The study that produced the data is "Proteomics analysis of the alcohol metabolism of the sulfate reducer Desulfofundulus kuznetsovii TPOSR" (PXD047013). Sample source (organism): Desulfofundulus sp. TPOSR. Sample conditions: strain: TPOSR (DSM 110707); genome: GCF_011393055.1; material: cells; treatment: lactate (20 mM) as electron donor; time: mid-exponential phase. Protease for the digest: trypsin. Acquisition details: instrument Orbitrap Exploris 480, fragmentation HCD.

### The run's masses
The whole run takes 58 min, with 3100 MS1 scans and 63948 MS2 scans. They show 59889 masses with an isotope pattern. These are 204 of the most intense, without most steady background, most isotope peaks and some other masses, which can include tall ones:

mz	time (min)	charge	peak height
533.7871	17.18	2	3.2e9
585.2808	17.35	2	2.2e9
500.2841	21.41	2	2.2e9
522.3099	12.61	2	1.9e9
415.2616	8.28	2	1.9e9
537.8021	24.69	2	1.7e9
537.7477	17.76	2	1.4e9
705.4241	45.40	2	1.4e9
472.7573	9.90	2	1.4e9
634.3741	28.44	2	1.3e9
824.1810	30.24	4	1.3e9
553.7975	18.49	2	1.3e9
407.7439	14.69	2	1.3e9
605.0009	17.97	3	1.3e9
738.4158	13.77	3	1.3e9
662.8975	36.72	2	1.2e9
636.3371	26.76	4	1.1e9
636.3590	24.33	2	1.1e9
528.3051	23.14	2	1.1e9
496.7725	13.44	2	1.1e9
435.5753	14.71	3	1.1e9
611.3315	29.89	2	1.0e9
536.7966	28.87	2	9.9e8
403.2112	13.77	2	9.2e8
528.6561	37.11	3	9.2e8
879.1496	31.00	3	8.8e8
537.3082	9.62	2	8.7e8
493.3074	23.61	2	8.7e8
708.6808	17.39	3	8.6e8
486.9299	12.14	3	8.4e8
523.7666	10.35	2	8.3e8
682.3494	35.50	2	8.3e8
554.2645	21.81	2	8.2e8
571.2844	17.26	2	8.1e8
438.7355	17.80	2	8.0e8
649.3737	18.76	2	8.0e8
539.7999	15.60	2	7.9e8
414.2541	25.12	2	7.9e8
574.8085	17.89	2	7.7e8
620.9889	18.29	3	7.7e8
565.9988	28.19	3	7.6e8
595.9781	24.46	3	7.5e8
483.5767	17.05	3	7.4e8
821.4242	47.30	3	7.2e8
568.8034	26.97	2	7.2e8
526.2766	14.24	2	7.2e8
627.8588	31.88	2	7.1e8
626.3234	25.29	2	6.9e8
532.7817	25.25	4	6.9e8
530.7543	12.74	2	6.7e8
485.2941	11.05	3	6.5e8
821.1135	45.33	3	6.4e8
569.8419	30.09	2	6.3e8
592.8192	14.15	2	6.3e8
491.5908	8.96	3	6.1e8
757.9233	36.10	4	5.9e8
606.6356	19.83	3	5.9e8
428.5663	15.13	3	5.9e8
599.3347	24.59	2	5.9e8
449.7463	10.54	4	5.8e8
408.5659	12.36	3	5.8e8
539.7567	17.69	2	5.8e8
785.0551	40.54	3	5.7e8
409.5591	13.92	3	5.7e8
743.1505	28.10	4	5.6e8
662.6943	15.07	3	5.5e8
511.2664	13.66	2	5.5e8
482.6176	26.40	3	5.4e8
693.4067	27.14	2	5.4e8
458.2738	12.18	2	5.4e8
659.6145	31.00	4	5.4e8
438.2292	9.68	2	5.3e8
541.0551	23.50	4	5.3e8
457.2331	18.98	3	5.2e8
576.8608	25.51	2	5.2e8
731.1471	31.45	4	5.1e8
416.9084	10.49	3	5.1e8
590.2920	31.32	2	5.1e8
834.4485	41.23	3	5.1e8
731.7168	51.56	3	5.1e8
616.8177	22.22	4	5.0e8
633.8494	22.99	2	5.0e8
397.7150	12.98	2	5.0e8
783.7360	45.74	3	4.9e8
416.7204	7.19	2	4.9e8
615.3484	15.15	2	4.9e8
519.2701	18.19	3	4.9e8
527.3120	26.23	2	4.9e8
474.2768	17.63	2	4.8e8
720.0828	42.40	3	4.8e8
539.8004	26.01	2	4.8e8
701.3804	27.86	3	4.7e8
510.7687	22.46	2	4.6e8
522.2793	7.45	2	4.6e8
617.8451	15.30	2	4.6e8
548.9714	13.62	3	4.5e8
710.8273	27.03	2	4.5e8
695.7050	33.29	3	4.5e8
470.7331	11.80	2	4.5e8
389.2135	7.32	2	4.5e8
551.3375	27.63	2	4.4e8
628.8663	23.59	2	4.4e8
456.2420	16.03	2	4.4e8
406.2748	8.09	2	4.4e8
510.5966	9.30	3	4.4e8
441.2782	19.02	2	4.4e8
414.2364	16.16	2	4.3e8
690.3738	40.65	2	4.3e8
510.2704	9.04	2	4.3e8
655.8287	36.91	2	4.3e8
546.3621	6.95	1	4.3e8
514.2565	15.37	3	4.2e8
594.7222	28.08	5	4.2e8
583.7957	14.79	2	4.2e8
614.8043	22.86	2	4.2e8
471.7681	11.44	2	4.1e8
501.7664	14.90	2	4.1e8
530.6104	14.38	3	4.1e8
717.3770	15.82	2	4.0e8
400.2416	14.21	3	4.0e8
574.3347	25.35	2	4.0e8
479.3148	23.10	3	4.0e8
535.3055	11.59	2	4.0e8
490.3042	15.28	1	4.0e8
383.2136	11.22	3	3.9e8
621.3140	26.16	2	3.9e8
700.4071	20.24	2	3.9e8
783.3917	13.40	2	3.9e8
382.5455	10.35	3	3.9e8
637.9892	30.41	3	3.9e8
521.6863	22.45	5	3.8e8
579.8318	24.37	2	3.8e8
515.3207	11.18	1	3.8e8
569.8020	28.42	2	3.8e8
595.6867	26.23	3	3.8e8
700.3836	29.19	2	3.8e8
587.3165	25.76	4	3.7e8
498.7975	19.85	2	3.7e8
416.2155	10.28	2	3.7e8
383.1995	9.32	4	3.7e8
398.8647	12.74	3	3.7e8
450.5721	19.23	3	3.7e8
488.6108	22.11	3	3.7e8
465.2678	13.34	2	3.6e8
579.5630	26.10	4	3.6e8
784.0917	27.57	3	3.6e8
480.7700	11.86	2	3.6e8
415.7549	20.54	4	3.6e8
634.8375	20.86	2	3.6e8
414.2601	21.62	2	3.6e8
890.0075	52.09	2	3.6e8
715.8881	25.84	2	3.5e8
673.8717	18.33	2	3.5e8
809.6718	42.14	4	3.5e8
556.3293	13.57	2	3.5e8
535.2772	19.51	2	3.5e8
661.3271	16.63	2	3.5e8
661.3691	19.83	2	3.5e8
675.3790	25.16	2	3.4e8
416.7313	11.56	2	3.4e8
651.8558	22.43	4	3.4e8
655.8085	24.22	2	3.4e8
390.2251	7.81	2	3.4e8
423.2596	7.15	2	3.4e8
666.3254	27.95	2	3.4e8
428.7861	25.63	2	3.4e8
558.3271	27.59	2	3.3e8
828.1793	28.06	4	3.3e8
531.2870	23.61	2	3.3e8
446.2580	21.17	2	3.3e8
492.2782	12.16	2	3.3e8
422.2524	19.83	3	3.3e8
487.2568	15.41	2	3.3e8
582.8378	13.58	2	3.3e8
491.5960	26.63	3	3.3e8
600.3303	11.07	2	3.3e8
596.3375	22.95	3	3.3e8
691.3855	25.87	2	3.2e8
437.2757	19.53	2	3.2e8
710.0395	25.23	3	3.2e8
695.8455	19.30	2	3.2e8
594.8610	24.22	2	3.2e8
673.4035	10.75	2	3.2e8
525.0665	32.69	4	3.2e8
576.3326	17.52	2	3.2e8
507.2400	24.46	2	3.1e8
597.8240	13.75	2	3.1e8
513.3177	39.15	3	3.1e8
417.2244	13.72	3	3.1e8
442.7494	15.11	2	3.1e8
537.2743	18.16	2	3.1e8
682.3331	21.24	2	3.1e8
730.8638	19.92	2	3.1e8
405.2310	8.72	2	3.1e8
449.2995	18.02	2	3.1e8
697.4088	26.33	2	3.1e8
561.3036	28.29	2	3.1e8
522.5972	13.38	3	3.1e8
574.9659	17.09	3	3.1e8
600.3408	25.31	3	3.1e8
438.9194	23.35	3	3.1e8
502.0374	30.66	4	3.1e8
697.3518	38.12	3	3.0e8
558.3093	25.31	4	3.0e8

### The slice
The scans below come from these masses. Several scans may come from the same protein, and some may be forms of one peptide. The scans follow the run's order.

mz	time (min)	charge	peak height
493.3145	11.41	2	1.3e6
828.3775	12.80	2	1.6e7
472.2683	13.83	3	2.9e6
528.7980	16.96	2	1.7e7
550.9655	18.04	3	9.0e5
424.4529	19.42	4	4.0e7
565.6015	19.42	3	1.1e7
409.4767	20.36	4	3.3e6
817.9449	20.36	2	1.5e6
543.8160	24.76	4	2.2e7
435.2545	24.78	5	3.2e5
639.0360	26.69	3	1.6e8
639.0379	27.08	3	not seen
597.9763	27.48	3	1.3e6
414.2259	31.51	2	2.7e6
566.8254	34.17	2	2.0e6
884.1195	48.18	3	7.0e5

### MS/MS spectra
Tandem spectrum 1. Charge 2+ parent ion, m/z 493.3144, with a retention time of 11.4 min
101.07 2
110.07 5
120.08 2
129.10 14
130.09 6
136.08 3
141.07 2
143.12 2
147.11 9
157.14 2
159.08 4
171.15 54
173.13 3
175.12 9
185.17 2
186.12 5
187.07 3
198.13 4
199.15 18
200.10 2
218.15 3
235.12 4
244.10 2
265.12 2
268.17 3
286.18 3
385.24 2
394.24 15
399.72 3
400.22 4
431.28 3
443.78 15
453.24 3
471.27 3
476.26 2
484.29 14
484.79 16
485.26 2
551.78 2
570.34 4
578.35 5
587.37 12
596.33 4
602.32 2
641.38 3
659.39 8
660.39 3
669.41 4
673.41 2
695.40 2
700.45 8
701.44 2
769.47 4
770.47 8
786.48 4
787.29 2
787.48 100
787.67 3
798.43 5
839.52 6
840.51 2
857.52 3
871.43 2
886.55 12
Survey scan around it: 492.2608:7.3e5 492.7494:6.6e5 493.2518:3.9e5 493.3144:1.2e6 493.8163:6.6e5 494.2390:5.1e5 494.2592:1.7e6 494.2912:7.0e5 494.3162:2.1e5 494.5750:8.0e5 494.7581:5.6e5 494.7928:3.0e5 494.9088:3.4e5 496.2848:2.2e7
Peptide call: VVSINRVAK
Chance of being right: 0.99
Protein: Small ribosomal subunit protein uS5 (rpsE, A0A1M6G9G6, Desulfofundulus thermosubterraneus)
What each peak is:
  147.11 y1
  218.15 y2
  587.37 y5
  700.45 y6
  787.48 y7
  394.24 y7(2+)
  886.55 y8
  443.78 y8(2+)
  199.15 b2
  286.18 b3
  669.41 b6
  839.52 b8
  129.10 y1-H2O
  130.09 y1-NH3
  570.34 y5-NH3
  769.47 y7-H2O
  385.24 y7-H2O(2+)
  268.17 b3-H2O
  171.15 a2
  471.27 int(SINR)

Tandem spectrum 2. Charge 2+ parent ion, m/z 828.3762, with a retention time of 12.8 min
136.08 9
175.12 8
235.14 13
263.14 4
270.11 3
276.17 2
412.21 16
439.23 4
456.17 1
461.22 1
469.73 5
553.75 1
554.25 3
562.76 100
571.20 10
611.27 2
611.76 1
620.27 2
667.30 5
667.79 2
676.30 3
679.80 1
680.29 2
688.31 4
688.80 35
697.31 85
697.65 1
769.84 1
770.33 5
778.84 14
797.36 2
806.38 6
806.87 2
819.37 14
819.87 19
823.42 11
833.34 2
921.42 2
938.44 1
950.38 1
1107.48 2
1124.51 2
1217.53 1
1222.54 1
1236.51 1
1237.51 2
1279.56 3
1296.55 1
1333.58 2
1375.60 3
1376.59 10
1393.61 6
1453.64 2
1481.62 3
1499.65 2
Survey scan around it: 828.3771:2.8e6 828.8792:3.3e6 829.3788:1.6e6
Peptide call: no peptide assigned

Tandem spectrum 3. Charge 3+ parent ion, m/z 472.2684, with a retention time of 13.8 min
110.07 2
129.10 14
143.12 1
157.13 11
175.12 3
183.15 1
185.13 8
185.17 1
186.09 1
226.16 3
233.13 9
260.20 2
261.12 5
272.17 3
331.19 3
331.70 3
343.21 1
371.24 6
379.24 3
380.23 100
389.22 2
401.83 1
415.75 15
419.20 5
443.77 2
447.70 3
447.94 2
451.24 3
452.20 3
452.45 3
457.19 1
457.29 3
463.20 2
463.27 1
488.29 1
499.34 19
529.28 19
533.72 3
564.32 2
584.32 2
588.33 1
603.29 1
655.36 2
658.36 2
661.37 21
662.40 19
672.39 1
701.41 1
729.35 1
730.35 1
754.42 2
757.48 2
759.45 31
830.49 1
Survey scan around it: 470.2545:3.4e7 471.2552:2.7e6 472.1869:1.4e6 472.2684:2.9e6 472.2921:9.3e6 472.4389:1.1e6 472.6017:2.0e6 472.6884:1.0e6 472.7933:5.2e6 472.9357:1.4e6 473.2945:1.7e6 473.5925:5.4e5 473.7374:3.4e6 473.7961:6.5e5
Peptide call: VASRDPKPIFER
Chance of being right: 0.99
Protein: Uncharacterized protein (GFC01_08205, A0A6N7IQF1, Desulfofundulus thermobenzoicus)
What each peak is:
  175.12 y1
  451.24 y3
  564.32 y4
  661.37 y5
  331.19 y5(2+)
  443.77 y7(2+)
  658.36 y11(2+)
  529.28 b5
  754.42 b7
  143.12 a2

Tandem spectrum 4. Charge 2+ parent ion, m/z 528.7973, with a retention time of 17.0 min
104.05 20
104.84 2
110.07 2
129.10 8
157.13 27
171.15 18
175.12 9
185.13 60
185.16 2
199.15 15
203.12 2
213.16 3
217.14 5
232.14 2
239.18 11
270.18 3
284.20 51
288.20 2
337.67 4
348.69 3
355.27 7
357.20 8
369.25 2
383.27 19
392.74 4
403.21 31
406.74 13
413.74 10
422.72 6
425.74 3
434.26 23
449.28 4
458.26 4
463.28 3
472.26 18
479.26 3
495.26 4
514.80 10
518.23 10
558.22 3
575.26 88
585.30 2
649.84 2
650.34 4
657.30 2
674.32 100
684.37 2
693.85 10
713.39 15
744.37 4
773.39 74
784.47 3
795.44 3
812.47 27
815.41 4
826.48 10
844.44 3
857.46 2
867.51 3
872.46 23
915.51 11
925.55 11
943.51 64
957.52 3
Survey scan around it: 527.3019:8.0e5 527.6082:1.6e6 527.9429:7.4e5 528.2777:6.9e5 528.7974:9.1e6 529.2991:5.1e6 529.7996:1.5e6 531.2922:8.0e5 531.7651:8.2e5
Peptide call: ALVVVGDGNGR
Chance of being right: 0.99
Protein: Small ribosomal subunit protein uS5 (rpsE, A0A1M6G9G6, Desulfofundulus thermosubterraneus)
What each peak is:
  175.12 y1
  232.14 y2
  403.21 y4
  518.23 y5
  575.26 y6
  674.32 y7
  337.67 y7(2+)
  773.39 y8
  872.46 y9
  185.13 b2
  284.20 b3
  383.27 b4
  558.22 y6-NH3
  657.30 y7-NH3
  157.13 a2
  355.27 a4
  171.15 int(VV-CO)
  185.16 int(LV-CO)
  199.15 int(VV)
  213.16 int(LV)

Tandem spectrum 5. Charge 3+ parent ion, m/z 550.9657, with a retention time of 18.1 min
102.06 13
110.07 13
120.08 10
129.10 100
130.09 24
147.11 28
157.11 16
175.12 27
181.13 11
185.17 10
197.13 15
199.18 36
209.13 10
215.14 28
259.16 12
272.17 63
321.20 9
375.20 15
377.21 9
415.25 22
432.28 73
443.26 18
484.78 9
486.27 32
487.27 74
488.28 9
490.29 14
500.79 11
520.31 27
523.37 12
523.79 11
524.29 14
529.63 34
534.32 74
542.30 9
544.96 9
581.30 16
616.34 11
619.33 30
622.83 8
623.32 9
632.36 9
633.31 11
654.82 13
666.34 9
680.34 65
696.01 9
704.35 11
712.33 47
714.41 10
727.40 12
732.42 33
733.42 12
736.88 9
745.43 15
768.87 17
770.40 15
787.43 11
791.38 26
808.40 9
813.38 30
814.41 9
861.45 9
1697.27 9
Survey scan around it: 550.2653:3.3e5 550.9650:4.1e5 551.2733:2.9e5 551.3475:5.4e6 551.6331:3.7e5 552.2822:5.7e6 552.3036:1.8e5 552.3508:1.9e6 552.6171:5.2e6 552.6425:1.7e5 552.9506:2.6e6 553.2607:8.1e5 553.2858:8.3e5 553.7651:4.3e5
Peptide call: M[Oxidation]TRIDASKLELTEK
Chance of being right: 0.99
Protein: Small ribosomal subunit protein uS5 (rpsE, A0A1M6G9G6, Desulfofundulus thermosubterraneus)
What each peak is:
  147.11 y1
  377.21 y3
  490.29 y4
  619.33 y5
  732.42 y6
  633.31 b5
  704.35 b6
  791.38 b7
  581.30 b10(2+)
  129.10 y1-H2O
  130.09 y1-NH3
  714.41 y6-H2O
  500.79 y9-H2O(2+)
  529.63 prec-CH4SO(3+)
  544.96 prec-H2O(3+)
  102.06 immonium E

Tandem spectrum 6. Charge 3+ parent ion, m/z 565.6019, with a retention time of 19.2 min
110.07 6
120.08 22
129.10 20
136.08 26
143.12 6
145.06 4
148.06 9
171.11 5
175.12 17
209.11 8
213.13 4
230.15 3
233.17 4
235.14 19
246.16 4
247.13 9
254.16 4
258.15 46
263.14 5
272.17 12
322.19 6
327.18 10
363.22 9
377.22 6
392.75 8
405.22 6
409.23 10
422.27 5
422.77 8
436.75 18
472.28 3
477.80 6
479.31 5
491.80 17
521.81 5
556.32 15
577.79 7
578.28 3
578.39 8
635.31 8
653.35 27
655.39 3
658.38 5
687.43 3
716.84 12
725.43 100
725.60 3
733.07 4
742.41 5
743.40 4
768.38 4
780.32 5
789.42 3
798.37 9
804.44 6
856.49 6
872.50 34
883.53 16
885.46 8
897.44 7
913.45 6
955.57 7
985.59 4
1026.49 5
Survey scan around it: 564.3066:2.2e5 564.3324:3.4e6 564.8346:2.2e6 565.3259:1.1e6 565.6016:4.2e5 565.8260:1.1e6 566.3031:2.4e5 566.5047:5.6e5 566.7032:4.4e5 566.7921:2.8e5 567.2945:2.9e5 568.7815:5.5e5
Peptide call: VYYDKEEDPFHPR
Chance of being right: 0.99
Protein: Heterodisulfide reductase (GFC01_12475, A0A6N7ISK2, Desulfofundulus thermobenzoicus)
What each peak is:
  175.12 y1
  272.17 y2
  409.23 y3
  653.35 y5
  327.18 y5(2+)
  768.38 y6
  897.44 y7
  1026.49 y8
  577.79 y9(2+)
  635.31 y10(2+)
  716.84 y11(2+)
  263.14 b2
  798.37 b6
  254.16 y2-H2O
  235.14 a2
  110.07 immonium H
  120.08 immonium F
  136.08 immonium Y
Likely also present: SGLFPRPKVE [z=2] - b2 145.06, y1 148.06, y2 247.13, b3 258.15, y4 472.28, y6 725.43, y7 872.50, b8 883.53, y8 985.59

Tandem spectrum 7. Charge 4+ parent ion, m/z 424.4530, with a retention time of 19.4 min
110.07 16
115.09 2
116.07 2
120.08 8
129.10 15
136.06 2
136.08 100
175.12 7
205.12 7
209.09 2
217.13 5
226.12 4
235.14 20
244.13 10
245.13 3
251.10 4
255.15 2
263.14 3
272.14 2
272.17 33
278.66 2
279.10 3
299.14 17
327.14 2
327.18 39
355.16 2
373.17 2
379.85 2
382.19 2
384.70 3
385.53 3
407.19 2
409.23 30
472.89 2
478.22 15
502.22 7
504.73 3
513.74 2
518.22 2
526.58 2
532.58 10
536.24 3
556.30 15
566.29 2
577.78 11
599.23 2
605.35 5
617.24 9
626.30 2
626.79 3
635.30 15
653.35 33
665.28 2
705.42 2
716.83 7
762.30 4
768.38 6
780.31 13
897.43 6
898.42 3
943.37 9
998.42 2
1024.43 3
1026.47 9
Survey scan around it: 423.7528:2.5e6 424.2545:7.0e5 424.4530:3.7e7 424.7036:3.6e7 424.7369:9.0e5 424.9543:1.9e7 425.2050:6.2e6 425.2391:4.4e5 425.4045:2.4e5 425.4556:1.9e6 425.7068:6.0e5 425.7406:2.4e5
Same neutral mass as scan 6, at another charge and at about the same time. Shared peaks include scan 6's y5, y5(2+), y6, y7, y8, y9(2+), y10(2+) and y11(2+).
Peptide call: VYYDKEEDPFHPR
Chance of being right: 0.99
Protein: Heterodisulfide reductase (GFC01_12475, A0A6N7ISK2, Desulfofundulus thermobenzoicus)
What each peak is:
  175.12 y1
  272.17 y2
  409.23 y3
  205.12 y3(2+)
  556.30 y4
  278.66 y4(2+)
  653.35 y5
  327.18 y5(2+)
  768.38 y6
  384.70 y6(2+)
  897.43 y7
  1026.47 y8
  513.74 y8(2+)
  577.78 y9(2+)
  385.53 y9(3+)
  635.30 y10(2+)
  716.83 y11(2+)
  478.22 y11(3+)
  532.58 y12(3+)
  263.14 b2
  255.15 y2-NH3
  504.73 y8-H2O(2+)
  626.30 y10-H2O(2+)
  626.79 y10-NH3(2+)
  245.13 b2-H2O
  1024.43 b8-H2O
  235.14 a2
  244.13 int(DK)
  251.10 int(YD-CO)
  279.10 int(YD)
  299.14 int(YY-CO)
  327.14 int(YY)
  355.16 int(DKE-H2O)
  373.17 int(DKE)
  382.19 int(PFH)
  407.19 int(YDK)
  502.22 int(DKEE)
  536.24 int(YDKE)
  110.07 immonium H
  120.08 immonium F
  136.08 immonium Y

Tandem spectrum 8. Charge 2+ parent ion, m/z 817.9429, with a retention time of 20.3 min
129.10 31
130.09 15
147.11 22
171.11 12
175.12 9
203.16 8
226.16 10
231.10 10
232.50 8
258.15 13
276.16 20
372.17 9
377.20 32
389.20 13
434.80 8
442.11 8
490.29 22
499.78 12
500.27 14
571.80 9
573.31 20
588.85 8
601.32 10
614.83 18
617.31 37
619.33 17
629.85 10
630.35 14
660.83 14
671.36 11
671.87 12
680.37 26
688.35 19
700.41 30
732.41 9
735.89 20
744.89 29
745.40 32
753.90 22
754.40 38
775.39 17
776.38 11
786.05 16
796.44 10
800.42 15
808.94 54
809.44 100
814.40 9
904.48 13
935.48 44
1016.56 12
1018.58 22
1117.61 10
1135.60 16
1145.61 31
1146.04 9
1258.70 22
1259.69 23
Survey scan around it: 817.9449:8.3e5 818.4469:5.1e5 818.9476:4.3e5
Compared with scan 5, the neutral mass is about 16.00 Da lighter. Recurring here: scan 5's y1, y3, y4, y5 and y6. Moved by the same mass, divided by the ion's charge: that scan's b5 to 617.31, b6 to 688.35, b7 to 775.39, b10(2+) to 573.31.
Peptide call: MTRIDASKLELTEK
Chance of being right: 0.99
Protein: Small ribosomal subunit protein uS5 (rpsE, A0A1M6G9G6, Desulfofundulus thermosubterraneus)
What each peak is:
  147.11 y1
  276.16 y2
  377.20 y3
  490.29 y4
  619.33 y5
  732.41 y6
  1018.58 y9
  389.20 b3
  617.31 b5
  688.35 b6
  775.39 b7
  1016.56 b9
  1145.61 b10
  573.31 b10(2+)
  1258.70 b11
  629.85 b11(2+)
  680.37 b12(2+)
  744.89 b13(2+)
  129.10 y1-H2O
  130.09 y1-NH3
  258.15 y2-H2O
  601.32 y5-H2O
  372.17 b3-NH3
  499.78 b9-H2O(2+)
  500.27 b9-NH3(2+)
  671.36 b12-H2O(2+)
  735.89 b13-H2O(2+)
  1117.61 a10
  808.94 prec-H2O(2+)
  809.44 prec-NH3(2+)
  231.10 int(TE)
  630.35 b11(2+) isotope
  745.40 b13(2+) isotope
  1259.69 b11 isotope

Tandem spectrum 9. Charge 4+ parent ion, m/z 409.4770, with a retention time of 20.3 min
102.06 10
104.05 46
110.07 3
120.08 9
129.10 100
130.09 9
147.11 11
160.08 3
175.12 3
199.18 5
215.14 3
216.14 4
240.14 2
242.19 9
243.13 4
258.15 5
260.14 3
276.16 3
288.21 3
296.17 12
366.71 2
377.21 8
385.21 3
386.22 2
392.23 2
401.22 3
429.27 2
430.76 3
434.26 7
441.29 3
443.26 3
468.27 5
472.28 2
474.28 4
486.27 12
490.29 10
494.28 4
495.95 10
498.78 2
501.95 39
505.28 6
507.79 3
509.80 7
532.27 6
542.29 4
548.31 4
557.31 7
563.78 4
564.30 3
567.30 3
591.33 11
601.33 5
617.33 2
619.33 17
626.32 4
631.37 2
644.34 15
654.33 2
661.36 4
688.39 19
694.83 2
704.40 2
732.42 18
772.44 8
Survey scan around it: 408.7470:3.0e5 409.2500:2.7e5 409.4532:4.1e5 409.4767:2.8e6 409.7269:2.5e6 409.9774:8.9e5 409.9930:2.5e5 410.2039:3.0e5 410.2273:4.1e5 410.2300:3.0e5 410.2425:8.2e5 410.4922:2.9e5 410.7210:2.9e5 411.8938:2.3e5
The same neutral mass as scan 8, at another charge and at about the same time. Shared peaks include scan 8's y1, y2, y3, y4, y5 and y6.
Peptide call: MTRIDASKLELTEK
Chance of being right: 0.99
Protein: Small ribosomal subunit protein uS5 (rpsE, A0A1M6G9G6, Desulfofundulus thermosubterraneus)
What each peak is:
  147.11 y1
  276.16 y2
  377.21 y3
  490.29 y4
  619.33 y5
  732.42 y6
  366.71 y6(2+)
  430.76 y7(2+)
  474.28 y8(2+)
  509.80 y9(2+)
  567.30 y10(2+)
  468.27 y12(3+)
  501.95 y13(3+)
  129.10 y1-H2O
  130.09 y1-NH3
  258.15 y2-H2O
  472.28 y4-H2O
  601.33 y5-H2O
  243.13 b4-NH3(2+)
  564.30 b10-H2O(2+)
  486.27 int(TRID)
  102.06 immonium E
  104.05 immonium M

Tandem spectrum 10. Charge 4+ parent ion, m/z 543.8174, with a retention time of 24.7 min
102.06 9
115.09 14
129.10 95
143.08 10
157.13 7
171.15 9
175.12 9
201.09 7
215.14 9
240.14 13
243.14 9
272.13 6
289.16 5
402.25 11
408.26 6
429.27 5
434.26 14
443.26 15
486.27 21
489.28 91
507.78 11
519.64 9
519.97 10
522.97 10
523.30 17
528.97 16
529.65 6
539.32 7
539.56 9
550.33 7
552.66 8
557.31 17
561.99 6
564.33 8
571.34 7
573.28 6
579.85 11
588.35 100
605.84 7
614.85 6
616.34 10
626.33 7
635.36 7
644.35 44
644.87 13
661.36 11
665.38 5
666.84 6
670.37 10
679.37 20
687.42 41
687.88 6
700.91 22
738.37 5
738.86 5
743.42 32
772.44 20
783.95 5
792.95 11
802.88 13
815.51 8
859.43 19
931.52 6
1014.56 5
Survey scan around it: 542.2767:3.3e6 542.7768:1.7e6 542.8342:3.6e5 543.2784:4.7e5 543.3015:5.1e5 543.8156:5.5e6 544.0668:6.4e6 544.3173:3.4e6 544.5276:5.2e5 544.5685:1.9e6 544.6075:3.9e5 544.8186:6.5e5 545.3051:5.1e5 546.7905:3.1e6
Peptide call: TRIDASKLELTEKVVSINR
Chance of being right: 0.99
Protein: Small ribosomal subunit protein uS5 (rpsE, A0A1M6G9G6, Desulfofundulus thermosubterraneus)
What each peak is:
  175.12 y1
  289.16 y2
  402.25 y3
  489.28 y4
  588.35 y5
  687.42 y6
  815.51 y7
  408.26 y7(2+)
  523.30 y9(2+)
  579.85 y10(2+)
  700.91 y12(2+)
  539.32 y14(3+)
  486.27 b4
  557.31 b5
  772.44 b7
  443.26 b8(2+)
  1014.56 b9
  507.78 b9(2+)
  564.33 b10(2+)
  614.85 b11(2+)
  679.37 b12(2+)
  743.42 b13(2+)
  792.95 b14(2+)
  528.97 b14(3+)
  561.99 b15(3+)
  571.34 y10-NH3(2+)
  626.33 b6-H2O
  434.26 b8-H2O(2+)
  605.84 b11-H2O(2+)
  670.37 b12-H2O(2+)
  783.95 b14-H2O(2+)
  539.56 prec-NH3(4+)
  215.14 int(LT)
  243.14 int(LE)
  102.06 immonium E

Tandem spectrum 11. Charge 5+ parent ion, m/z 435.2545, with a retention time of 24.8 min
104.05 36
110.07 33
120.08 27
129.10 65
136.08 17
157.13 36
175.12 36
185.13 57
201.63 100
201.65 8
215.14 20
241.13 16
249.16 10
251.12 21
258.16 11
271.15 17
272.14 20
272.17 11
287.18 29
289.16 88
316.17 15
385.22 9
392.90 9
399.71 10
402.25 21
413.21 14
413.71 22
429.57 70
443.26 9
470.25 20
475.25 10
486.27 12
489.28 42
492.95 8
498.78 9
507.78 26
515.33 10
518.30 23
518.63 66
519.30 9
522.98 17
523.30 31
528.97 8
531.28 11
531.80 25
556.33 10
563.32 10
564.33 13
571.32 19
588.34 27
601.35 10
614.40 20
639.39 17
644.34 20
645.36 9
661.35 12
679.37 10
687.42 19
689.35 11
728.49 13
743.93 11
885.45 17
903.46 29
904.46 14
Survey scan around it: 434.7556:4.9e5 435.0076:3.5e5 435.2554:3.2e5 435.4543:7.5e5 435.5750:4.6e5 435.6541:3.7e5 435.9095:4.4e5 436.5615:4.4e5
The same neutral mass as scan 10, at another charge and at about the same time. Shared peaks include that scan's b14(3+), y1, y2, y3, y4, y5, y6 and y9(2+).
Peptide call: TRIDASKLELTEKVVSINR
Chance of being right: 0.99
Protein: Small ribosomal subunit protein uS5 (rpsE, A0A1M6G9G6, Desulfofundulus thermosubterraneus)
What each peak is:
  175.12 y1
  289.16 y2
  402.25 y3
  489.28 y4
  588.34 y5
  687.42 y6
  523.30 y9(2+)
  601.35 y16(3+)
  258.16 b2
  486.27 b4
  644.34 b6
  443.26 b8(2+)
  507.78 b9(2+)
  564.33 b10(2+)
  679.37 b12(2+)
  528.97 b14(3+)
  272.14 y2-NH3
  385.22 y3-NH3
  571.32 y5-NH3
  241.13 b2-NH3
  498.78 b9-H2O(2+)

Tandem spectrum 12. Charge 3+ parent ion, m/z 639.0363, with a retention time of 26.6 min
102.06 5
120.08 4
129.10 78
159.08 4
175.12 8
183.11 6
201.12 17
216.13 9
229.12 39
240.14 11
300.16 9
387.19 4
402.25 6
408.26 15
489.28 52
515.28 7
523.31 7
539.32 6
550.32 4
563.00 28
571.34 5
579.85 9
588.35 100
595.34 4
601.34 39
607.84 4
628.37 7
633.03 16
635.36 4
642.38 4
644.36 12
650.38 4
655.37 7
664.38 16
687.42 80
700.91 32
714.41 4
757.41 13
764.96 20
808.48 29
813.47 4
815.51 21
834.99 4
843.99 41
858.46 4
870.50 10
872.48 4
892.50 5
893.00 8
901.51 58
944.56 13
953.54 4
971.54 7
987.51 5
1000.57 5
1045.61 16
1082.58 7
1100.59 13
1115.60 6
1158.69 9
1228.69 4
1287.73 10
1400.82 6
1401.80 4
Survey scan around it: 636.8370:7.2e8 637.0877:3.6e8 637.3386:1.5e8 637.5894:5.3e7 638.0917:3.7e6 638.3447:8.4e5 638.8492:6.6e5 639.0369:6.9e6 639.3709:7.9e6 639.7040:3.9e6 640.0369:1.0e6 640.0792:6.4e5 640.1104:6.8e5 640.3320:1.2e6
Compared with scan 11, the neutral mass is about 257.15 Da lighter. Recurring here: scan 11's y1, y3, y4, y5, y6, y9(2+) and y16(3+). Shifted by that mass: that scan's b4 to 229.12 (b2 here), b6 to 387.19 (b4 here).
Peptide call: IDASKLELTEKVVSINR
Chance of being right: 0.99
Protein: Small ribosomal subunit protein uS5 (rpsE, A0A1M6G9G6, Desulfofundulus thermosubterraneus)
What each peak is:
  175.12 y1
  402.25 y3
  489.28 y4
  588.35 y5
  687.42 y6
  815.51 y7
  408.26 y7(2+)
  944.56 y8
  1045.61 y9
  523.31 y9(2+)
  1158.69 y10
  579.85 y10(2+)
  1287.73 y11
  644.36 y11(2+)
  1400.82 y12
  700.91 y12(2+)
  764.96 y13(2+)
  808.48 y14(2+)
  539.32 y14(3+)
  843.99 y15(2+)
  563.00 y15(3+)
  901.51 y16(2+)
  601.34 y16(3+)
  229.12 b2
  300.16 b3
  387.19 b4
  515.28 b5
  628.37 b6
  757.41 b7
  870.50 b8
  971.54 b9
  1100.59 b10
  1228.69 b11
  664.38 b12(2+)
  571.34 y10-NH3(2+)
  635.36 y11-H2O(2+)
  834.99 y15-H2O(2+)
  892.50 y16-H2O(2+)
  893.00 y16-NH3(2+)
  953.54 b9-H2O
  1082.58 b10-H2O
  655.37 b12-H2O(2+)
  201.12 a2
  633.03 prec-H2O(3+)
  159.08 int(AS)
  216.13 int(SK)
  102.06 immonium E

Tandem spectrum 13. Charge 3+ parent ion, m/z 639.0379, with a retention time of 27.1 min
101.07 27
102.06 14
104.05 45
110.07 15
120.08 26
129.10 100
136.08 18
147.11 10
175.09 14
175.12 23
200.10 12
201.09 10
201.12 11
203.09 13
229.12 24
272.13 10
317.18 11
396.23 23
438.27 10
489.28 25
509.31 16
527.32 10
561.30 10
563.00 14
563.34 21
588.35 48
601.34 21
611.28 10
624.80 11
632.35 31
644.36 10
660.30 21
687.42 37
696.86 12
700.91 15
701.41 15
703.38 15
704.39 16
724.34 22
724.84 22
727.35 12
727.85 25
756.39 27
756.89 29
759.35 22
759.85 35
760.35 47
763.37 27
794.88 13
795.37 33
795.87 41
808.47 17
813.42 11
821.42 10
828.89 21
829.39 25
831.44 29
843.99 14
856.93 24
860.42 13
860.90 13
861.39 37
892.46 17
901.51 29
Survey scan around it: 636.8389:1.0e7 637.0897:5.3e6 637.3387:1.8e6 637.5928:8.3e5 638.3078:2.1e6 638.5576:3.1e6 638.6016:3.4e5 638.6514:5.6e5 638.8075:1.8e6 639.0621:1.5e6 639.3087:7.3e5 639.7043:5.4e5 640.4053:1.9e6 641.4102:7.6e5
Same precursor as scan 12 and at about the same time. Shared peaks include scan 12's y6, y11(2+), y12(2+), y14(2+), y15(2+), y15(3+), y16(2+) and y16(3+).
Peptide call: IDASKLELTEKVVSINR
Chance of being right: 0.99
Protein: Small ribosomal subunit protein uS5 (rpsE, A0A1M6G9G6, Desulfofundulus thermosubterraneus)
What each peak is:
  175.12 y1
  489.28 y4
  588.35 y5
  687.42 y6
  644.36 y11(2+)
  700.91 y12(2+)
  808.47 y14(2+)
  843.99 y15(2+)
  563.00 y15(3+)
  901.51 y16(2+)
  601.34 y16(3+)
  229.12 b2
  201.12 a2
  102.06 immonium E
  563.34 y15(3+) isotope
  701.41 y12(2+) isotope

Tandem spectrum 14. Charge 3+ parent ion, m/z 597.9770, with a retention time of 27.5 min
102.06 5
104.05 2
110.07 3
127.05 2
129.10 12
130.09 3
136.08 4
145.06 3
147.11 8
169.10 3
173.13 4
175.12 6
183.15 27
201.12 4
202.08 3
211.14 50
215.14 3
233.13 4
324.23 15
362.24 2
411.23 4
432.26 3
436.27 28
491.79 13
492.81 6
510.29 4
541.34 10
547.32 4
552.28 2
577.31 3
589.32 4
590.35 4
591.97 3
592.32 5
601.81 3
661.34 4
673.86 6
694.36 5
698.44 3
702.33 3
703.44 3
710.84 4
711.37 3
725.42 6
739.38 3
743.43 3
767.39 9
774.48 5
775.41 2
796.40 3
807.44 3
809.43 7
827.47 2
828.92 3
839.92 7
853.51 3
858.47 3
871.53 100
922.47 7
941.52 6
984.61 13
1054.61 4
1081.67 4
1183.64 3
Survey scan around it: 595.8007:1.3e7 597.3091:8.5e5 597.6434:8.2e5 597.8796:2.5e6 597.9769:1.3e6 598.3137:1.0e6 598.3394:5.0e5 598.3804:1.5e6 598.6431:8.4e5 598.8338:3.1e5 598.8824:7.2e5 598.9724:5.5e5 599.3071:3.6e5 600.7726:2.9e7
Peptide call: ISNMYEINEALRGPGK
Chance of being right: 0.90
Protein: Selenium metabolism protein YedF (SAMN02745219_00059, A0A1M6A913, Desulfofundulus thermosubterraneus)
What each peak is:
  147.11 y1
  698.44 y7
  827.47 y8
  941.52 y9
  1054.61 y10
  1183.64 y11
  592.32 y11(2+)
  673.86 y12(2+)
  739.38 y13(2+)
  796.40 y14(2+)
  839.92 y15(2+)
  201.12 b2
  129.10 y1-H2O
  130.09 y1-NH3
  173.13 a2
  591.97 prec-H2O(3+)
  102.06 immonium E
  104.05 immonium M
  136.08 immonium Y
Likely also present: GSEDIM[Oxidation]WTIK [z=2] - b2 145.06, y4 547.32, y5 694.36, y6 807.44, y7 922.47

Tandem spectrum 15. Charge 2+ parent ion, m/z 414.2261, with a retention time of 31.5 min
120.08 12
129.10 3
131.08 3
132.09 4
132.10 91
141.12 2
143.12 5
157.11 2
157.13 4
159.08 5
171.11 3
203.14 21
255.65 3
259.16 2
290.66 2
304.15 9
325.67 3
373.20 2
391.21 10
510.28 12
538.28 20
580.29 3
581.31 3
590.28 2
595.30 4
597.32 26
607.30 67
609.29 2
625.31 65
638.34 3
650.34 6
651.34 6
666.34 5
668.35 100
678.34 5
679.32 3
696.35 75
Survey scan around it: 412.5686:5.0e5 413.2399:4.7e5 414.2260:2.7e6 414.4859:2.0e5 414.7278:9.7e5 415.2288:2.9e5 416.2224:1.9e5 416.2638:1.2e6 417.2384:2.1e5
Peptide call: RFSFSAL
Chance of being right: 0.95
Protein: Small ribosomal subunit protein uS5 (rpsE, A0A1M6G9G6, Desulfofundulus thermosubterraneus)
What each peak is:
  132.10 y1
  203.14 y2
  391.21 b3
  538.28 b4
  625.31 b5
  696.35 b6
  373.20 b3-H2O
  607.30 b5-H2O
  304.15 b5-H2O(2+)
  678.34 b6-H2O
  679.32 b6-NH3
  510.28 a4
  597.32 a5
  668.35 a6
  131.08 int(SA-CO)
  159.08 int(SA)
  120.08 immonium F

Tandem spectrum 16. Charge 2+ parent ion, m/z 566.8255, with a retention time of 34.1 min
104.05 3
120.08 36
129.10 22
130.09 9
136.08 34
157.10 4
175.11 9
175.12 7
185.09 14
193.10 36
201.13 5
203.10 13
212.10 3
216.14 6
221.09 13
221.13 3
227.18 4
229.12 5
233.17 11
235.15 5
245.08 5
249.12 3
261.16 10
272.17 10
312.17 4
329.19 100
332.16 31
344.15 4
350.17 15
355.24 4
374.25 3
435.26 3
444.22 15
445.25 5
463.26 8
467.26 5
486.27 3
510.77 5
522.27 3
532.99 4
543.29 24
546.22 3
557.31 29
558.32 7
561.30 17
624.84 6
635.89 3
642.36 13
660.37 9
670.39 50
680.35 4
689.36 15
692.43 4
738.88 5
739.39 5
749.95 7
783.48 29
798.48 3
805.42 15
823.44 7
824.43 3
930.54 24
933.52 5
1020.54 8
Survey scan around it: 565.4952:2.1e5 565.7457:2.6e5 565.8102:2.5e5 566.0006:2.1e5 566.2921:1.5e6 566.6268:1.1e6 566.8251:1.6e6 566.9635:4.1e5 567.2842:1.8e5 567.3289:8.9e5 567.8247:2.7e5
Peptide call: TTFLLIDPGR
Chance of being right: 0.99
Protein: Uncharacterized protein (GFC01_08205, A0A6N7IQF1, Desulfofundulus thermobenzoicus)
What each peak is:
  175.12 y1
  329.19 y3
  444.22 y4
  557.31 y5
  670.39 y6
  783.48 y7
  930.54 y8
  203.10 b2
  350.17 b3
  463.26 b4
  312.17 y3-NH3
  185.09 b2-H2O
  332.16 b3-H2O
  445.25 b4-H2O
  175.11 a2
  435.26 a4
  558.32 prec-NH3(2+)
  201.13 int(ID-CO)
  221.13 int(TF-CO)
  227.18 int(LL)
  229.12 int(ID)
  233.17 int(FL-CO)
  249.12 int(TF)
  261.16 int(FL)
  374.25 int(FLL)
  120.08 immonium F

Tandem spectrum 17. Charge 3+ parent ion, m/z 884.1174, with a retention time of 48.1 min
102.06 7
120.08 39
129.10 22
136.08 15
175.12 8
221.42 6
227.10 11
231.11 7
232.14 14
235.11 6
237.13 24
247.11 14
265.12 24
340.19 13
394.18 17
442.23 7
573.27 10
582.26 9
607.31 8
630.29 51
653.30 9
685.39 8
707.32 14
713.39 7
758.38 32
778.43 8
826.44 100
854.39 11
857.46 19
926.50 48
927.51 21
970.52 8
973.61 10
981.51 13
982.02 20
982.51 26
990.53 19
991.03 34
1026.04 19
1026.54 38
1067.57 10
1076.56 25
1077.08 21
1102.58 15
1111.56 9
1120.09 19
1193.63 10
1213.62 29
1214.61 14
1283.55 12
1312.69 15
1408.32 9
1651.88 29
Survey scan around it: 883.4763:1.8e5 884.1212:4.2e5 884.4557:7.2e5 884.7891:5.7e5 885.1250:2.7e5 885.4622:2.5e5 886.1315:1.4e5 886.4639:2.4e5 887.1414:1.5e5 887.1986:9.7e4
Peptide call: YTFSTAQSLPEIVNELVKGPDEGR
Chance of being right: 0.99
Protein: Endolytic murein transglycosylase (mltG, A0A1M6ICN3, Desulfofundulus thermosubterraneus)
What each peak is:
  175.12 y1
  232.14 y2
  573.27 y5
  630.29 y6
  758.38 y7
  857.46 y8
  970.52 y9
  1213.62 y11
  607.31 y11(2+)
  1312.69 y12
  713.39 y13(2+)
  1651.88 y15
  826.44 y15(2+)
  926.50 y17(2+)
  990.53 y18(2+)
  1026.04 y19(2+)
  1076.56 y20(2+)
  1120.09 y21(2+)
  1193.63 y22(2+)
  265.12 b2
  981.51 y18-H2O(2+)
  982.02 y18-NH3(2+)
  1067.57 y20-H2O(2+)
  1111.56 y21-NH3(2+)
  247.11 b2-H2O
  394.18 b3-H2O
  582.26 b5-H2O
  653.30 b6-H2O
  237.13 a2
  227.10 int(PE)
  235.11 int(FS)
  340.19 int(LPE)
  102.06 immonium E
  120.08 immonium F
  136.08 immonium Y
  991.03 y18(2+) isotope
  1026.54 y19(2+) isotope
Likely also present: IEKNTVLLEVEVDADQFSQAMDR [z=3] - b6 685.39, y6 707.32, y7 854.39, y11 1283.55

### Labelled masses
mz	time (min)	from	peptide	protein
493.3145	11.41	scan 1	VVSINRVAK	rpsE
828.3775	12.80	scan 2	unlabelled	-
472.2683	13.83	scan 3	VASRDPKPIFER	Uncharacterized protein (A0A6N7IQF1)
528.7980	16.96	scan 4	ALVVVGDGNGR	rpsE
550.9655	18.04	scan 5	M[Oxidation]TRIDASKLELTEK	rpsE
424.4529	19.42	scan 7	VYYDKEEDPFHPR	Heterodisulfide reductase (A0A6N7ISK2)
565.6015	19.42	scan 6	VYYDKEEDPFHPR	Heterodisulfide reductase (A0A6N7ISK2)
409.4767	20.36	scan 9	MTRIDASKLELTEK	rpsE
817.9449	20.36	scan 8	MTRIDASKLELTEK	rpsE
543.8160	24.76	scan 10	TRIDASKLELTEKVVSINR	rpsE
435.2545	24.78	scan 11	TRIDASKLELTEKVVSINR	rpsE
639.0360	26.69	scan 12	IDASKLELTEKVVSINR	rpsE
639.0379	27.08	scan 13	IDASKLELTEKVVSINR	rpsE
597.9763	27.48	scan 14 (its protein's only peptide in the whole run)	ISNMYEINEALRGPGK	Selenium metabolism protein YedF (A0A1M6A913) (rests on one peptide)
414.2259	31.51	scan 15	RFSFSAL	rpsE
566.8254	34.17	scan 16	TTFLLIDPGR	Uncharacterized protein (A0A6N7IQF1)
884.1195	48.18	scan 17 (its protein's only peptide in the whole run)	YTFSTAQSLPEIVNELVKGPDEGR	mltG (rests on one peptide)

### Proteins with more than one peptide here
- Scans 1, 4, 5, 8, 9, 10, 11, 12, 13 and 15: 6 peptides of Small ribosomal subunit protein uS5 (rpsE, A0A1M6G9G6, Desulfofundulus thermosubterraneus). These scans cover residues 1-23 and 30-45 of its 166 residues.
- Scans 3 and 16: 2 peptides of Uncharacterized protein (GFC01_08205, A0A6N7IQF1, Desulfofundulus thermobenzoicus). These scans cover residues 2-13 and 612-621 of its 644 residues.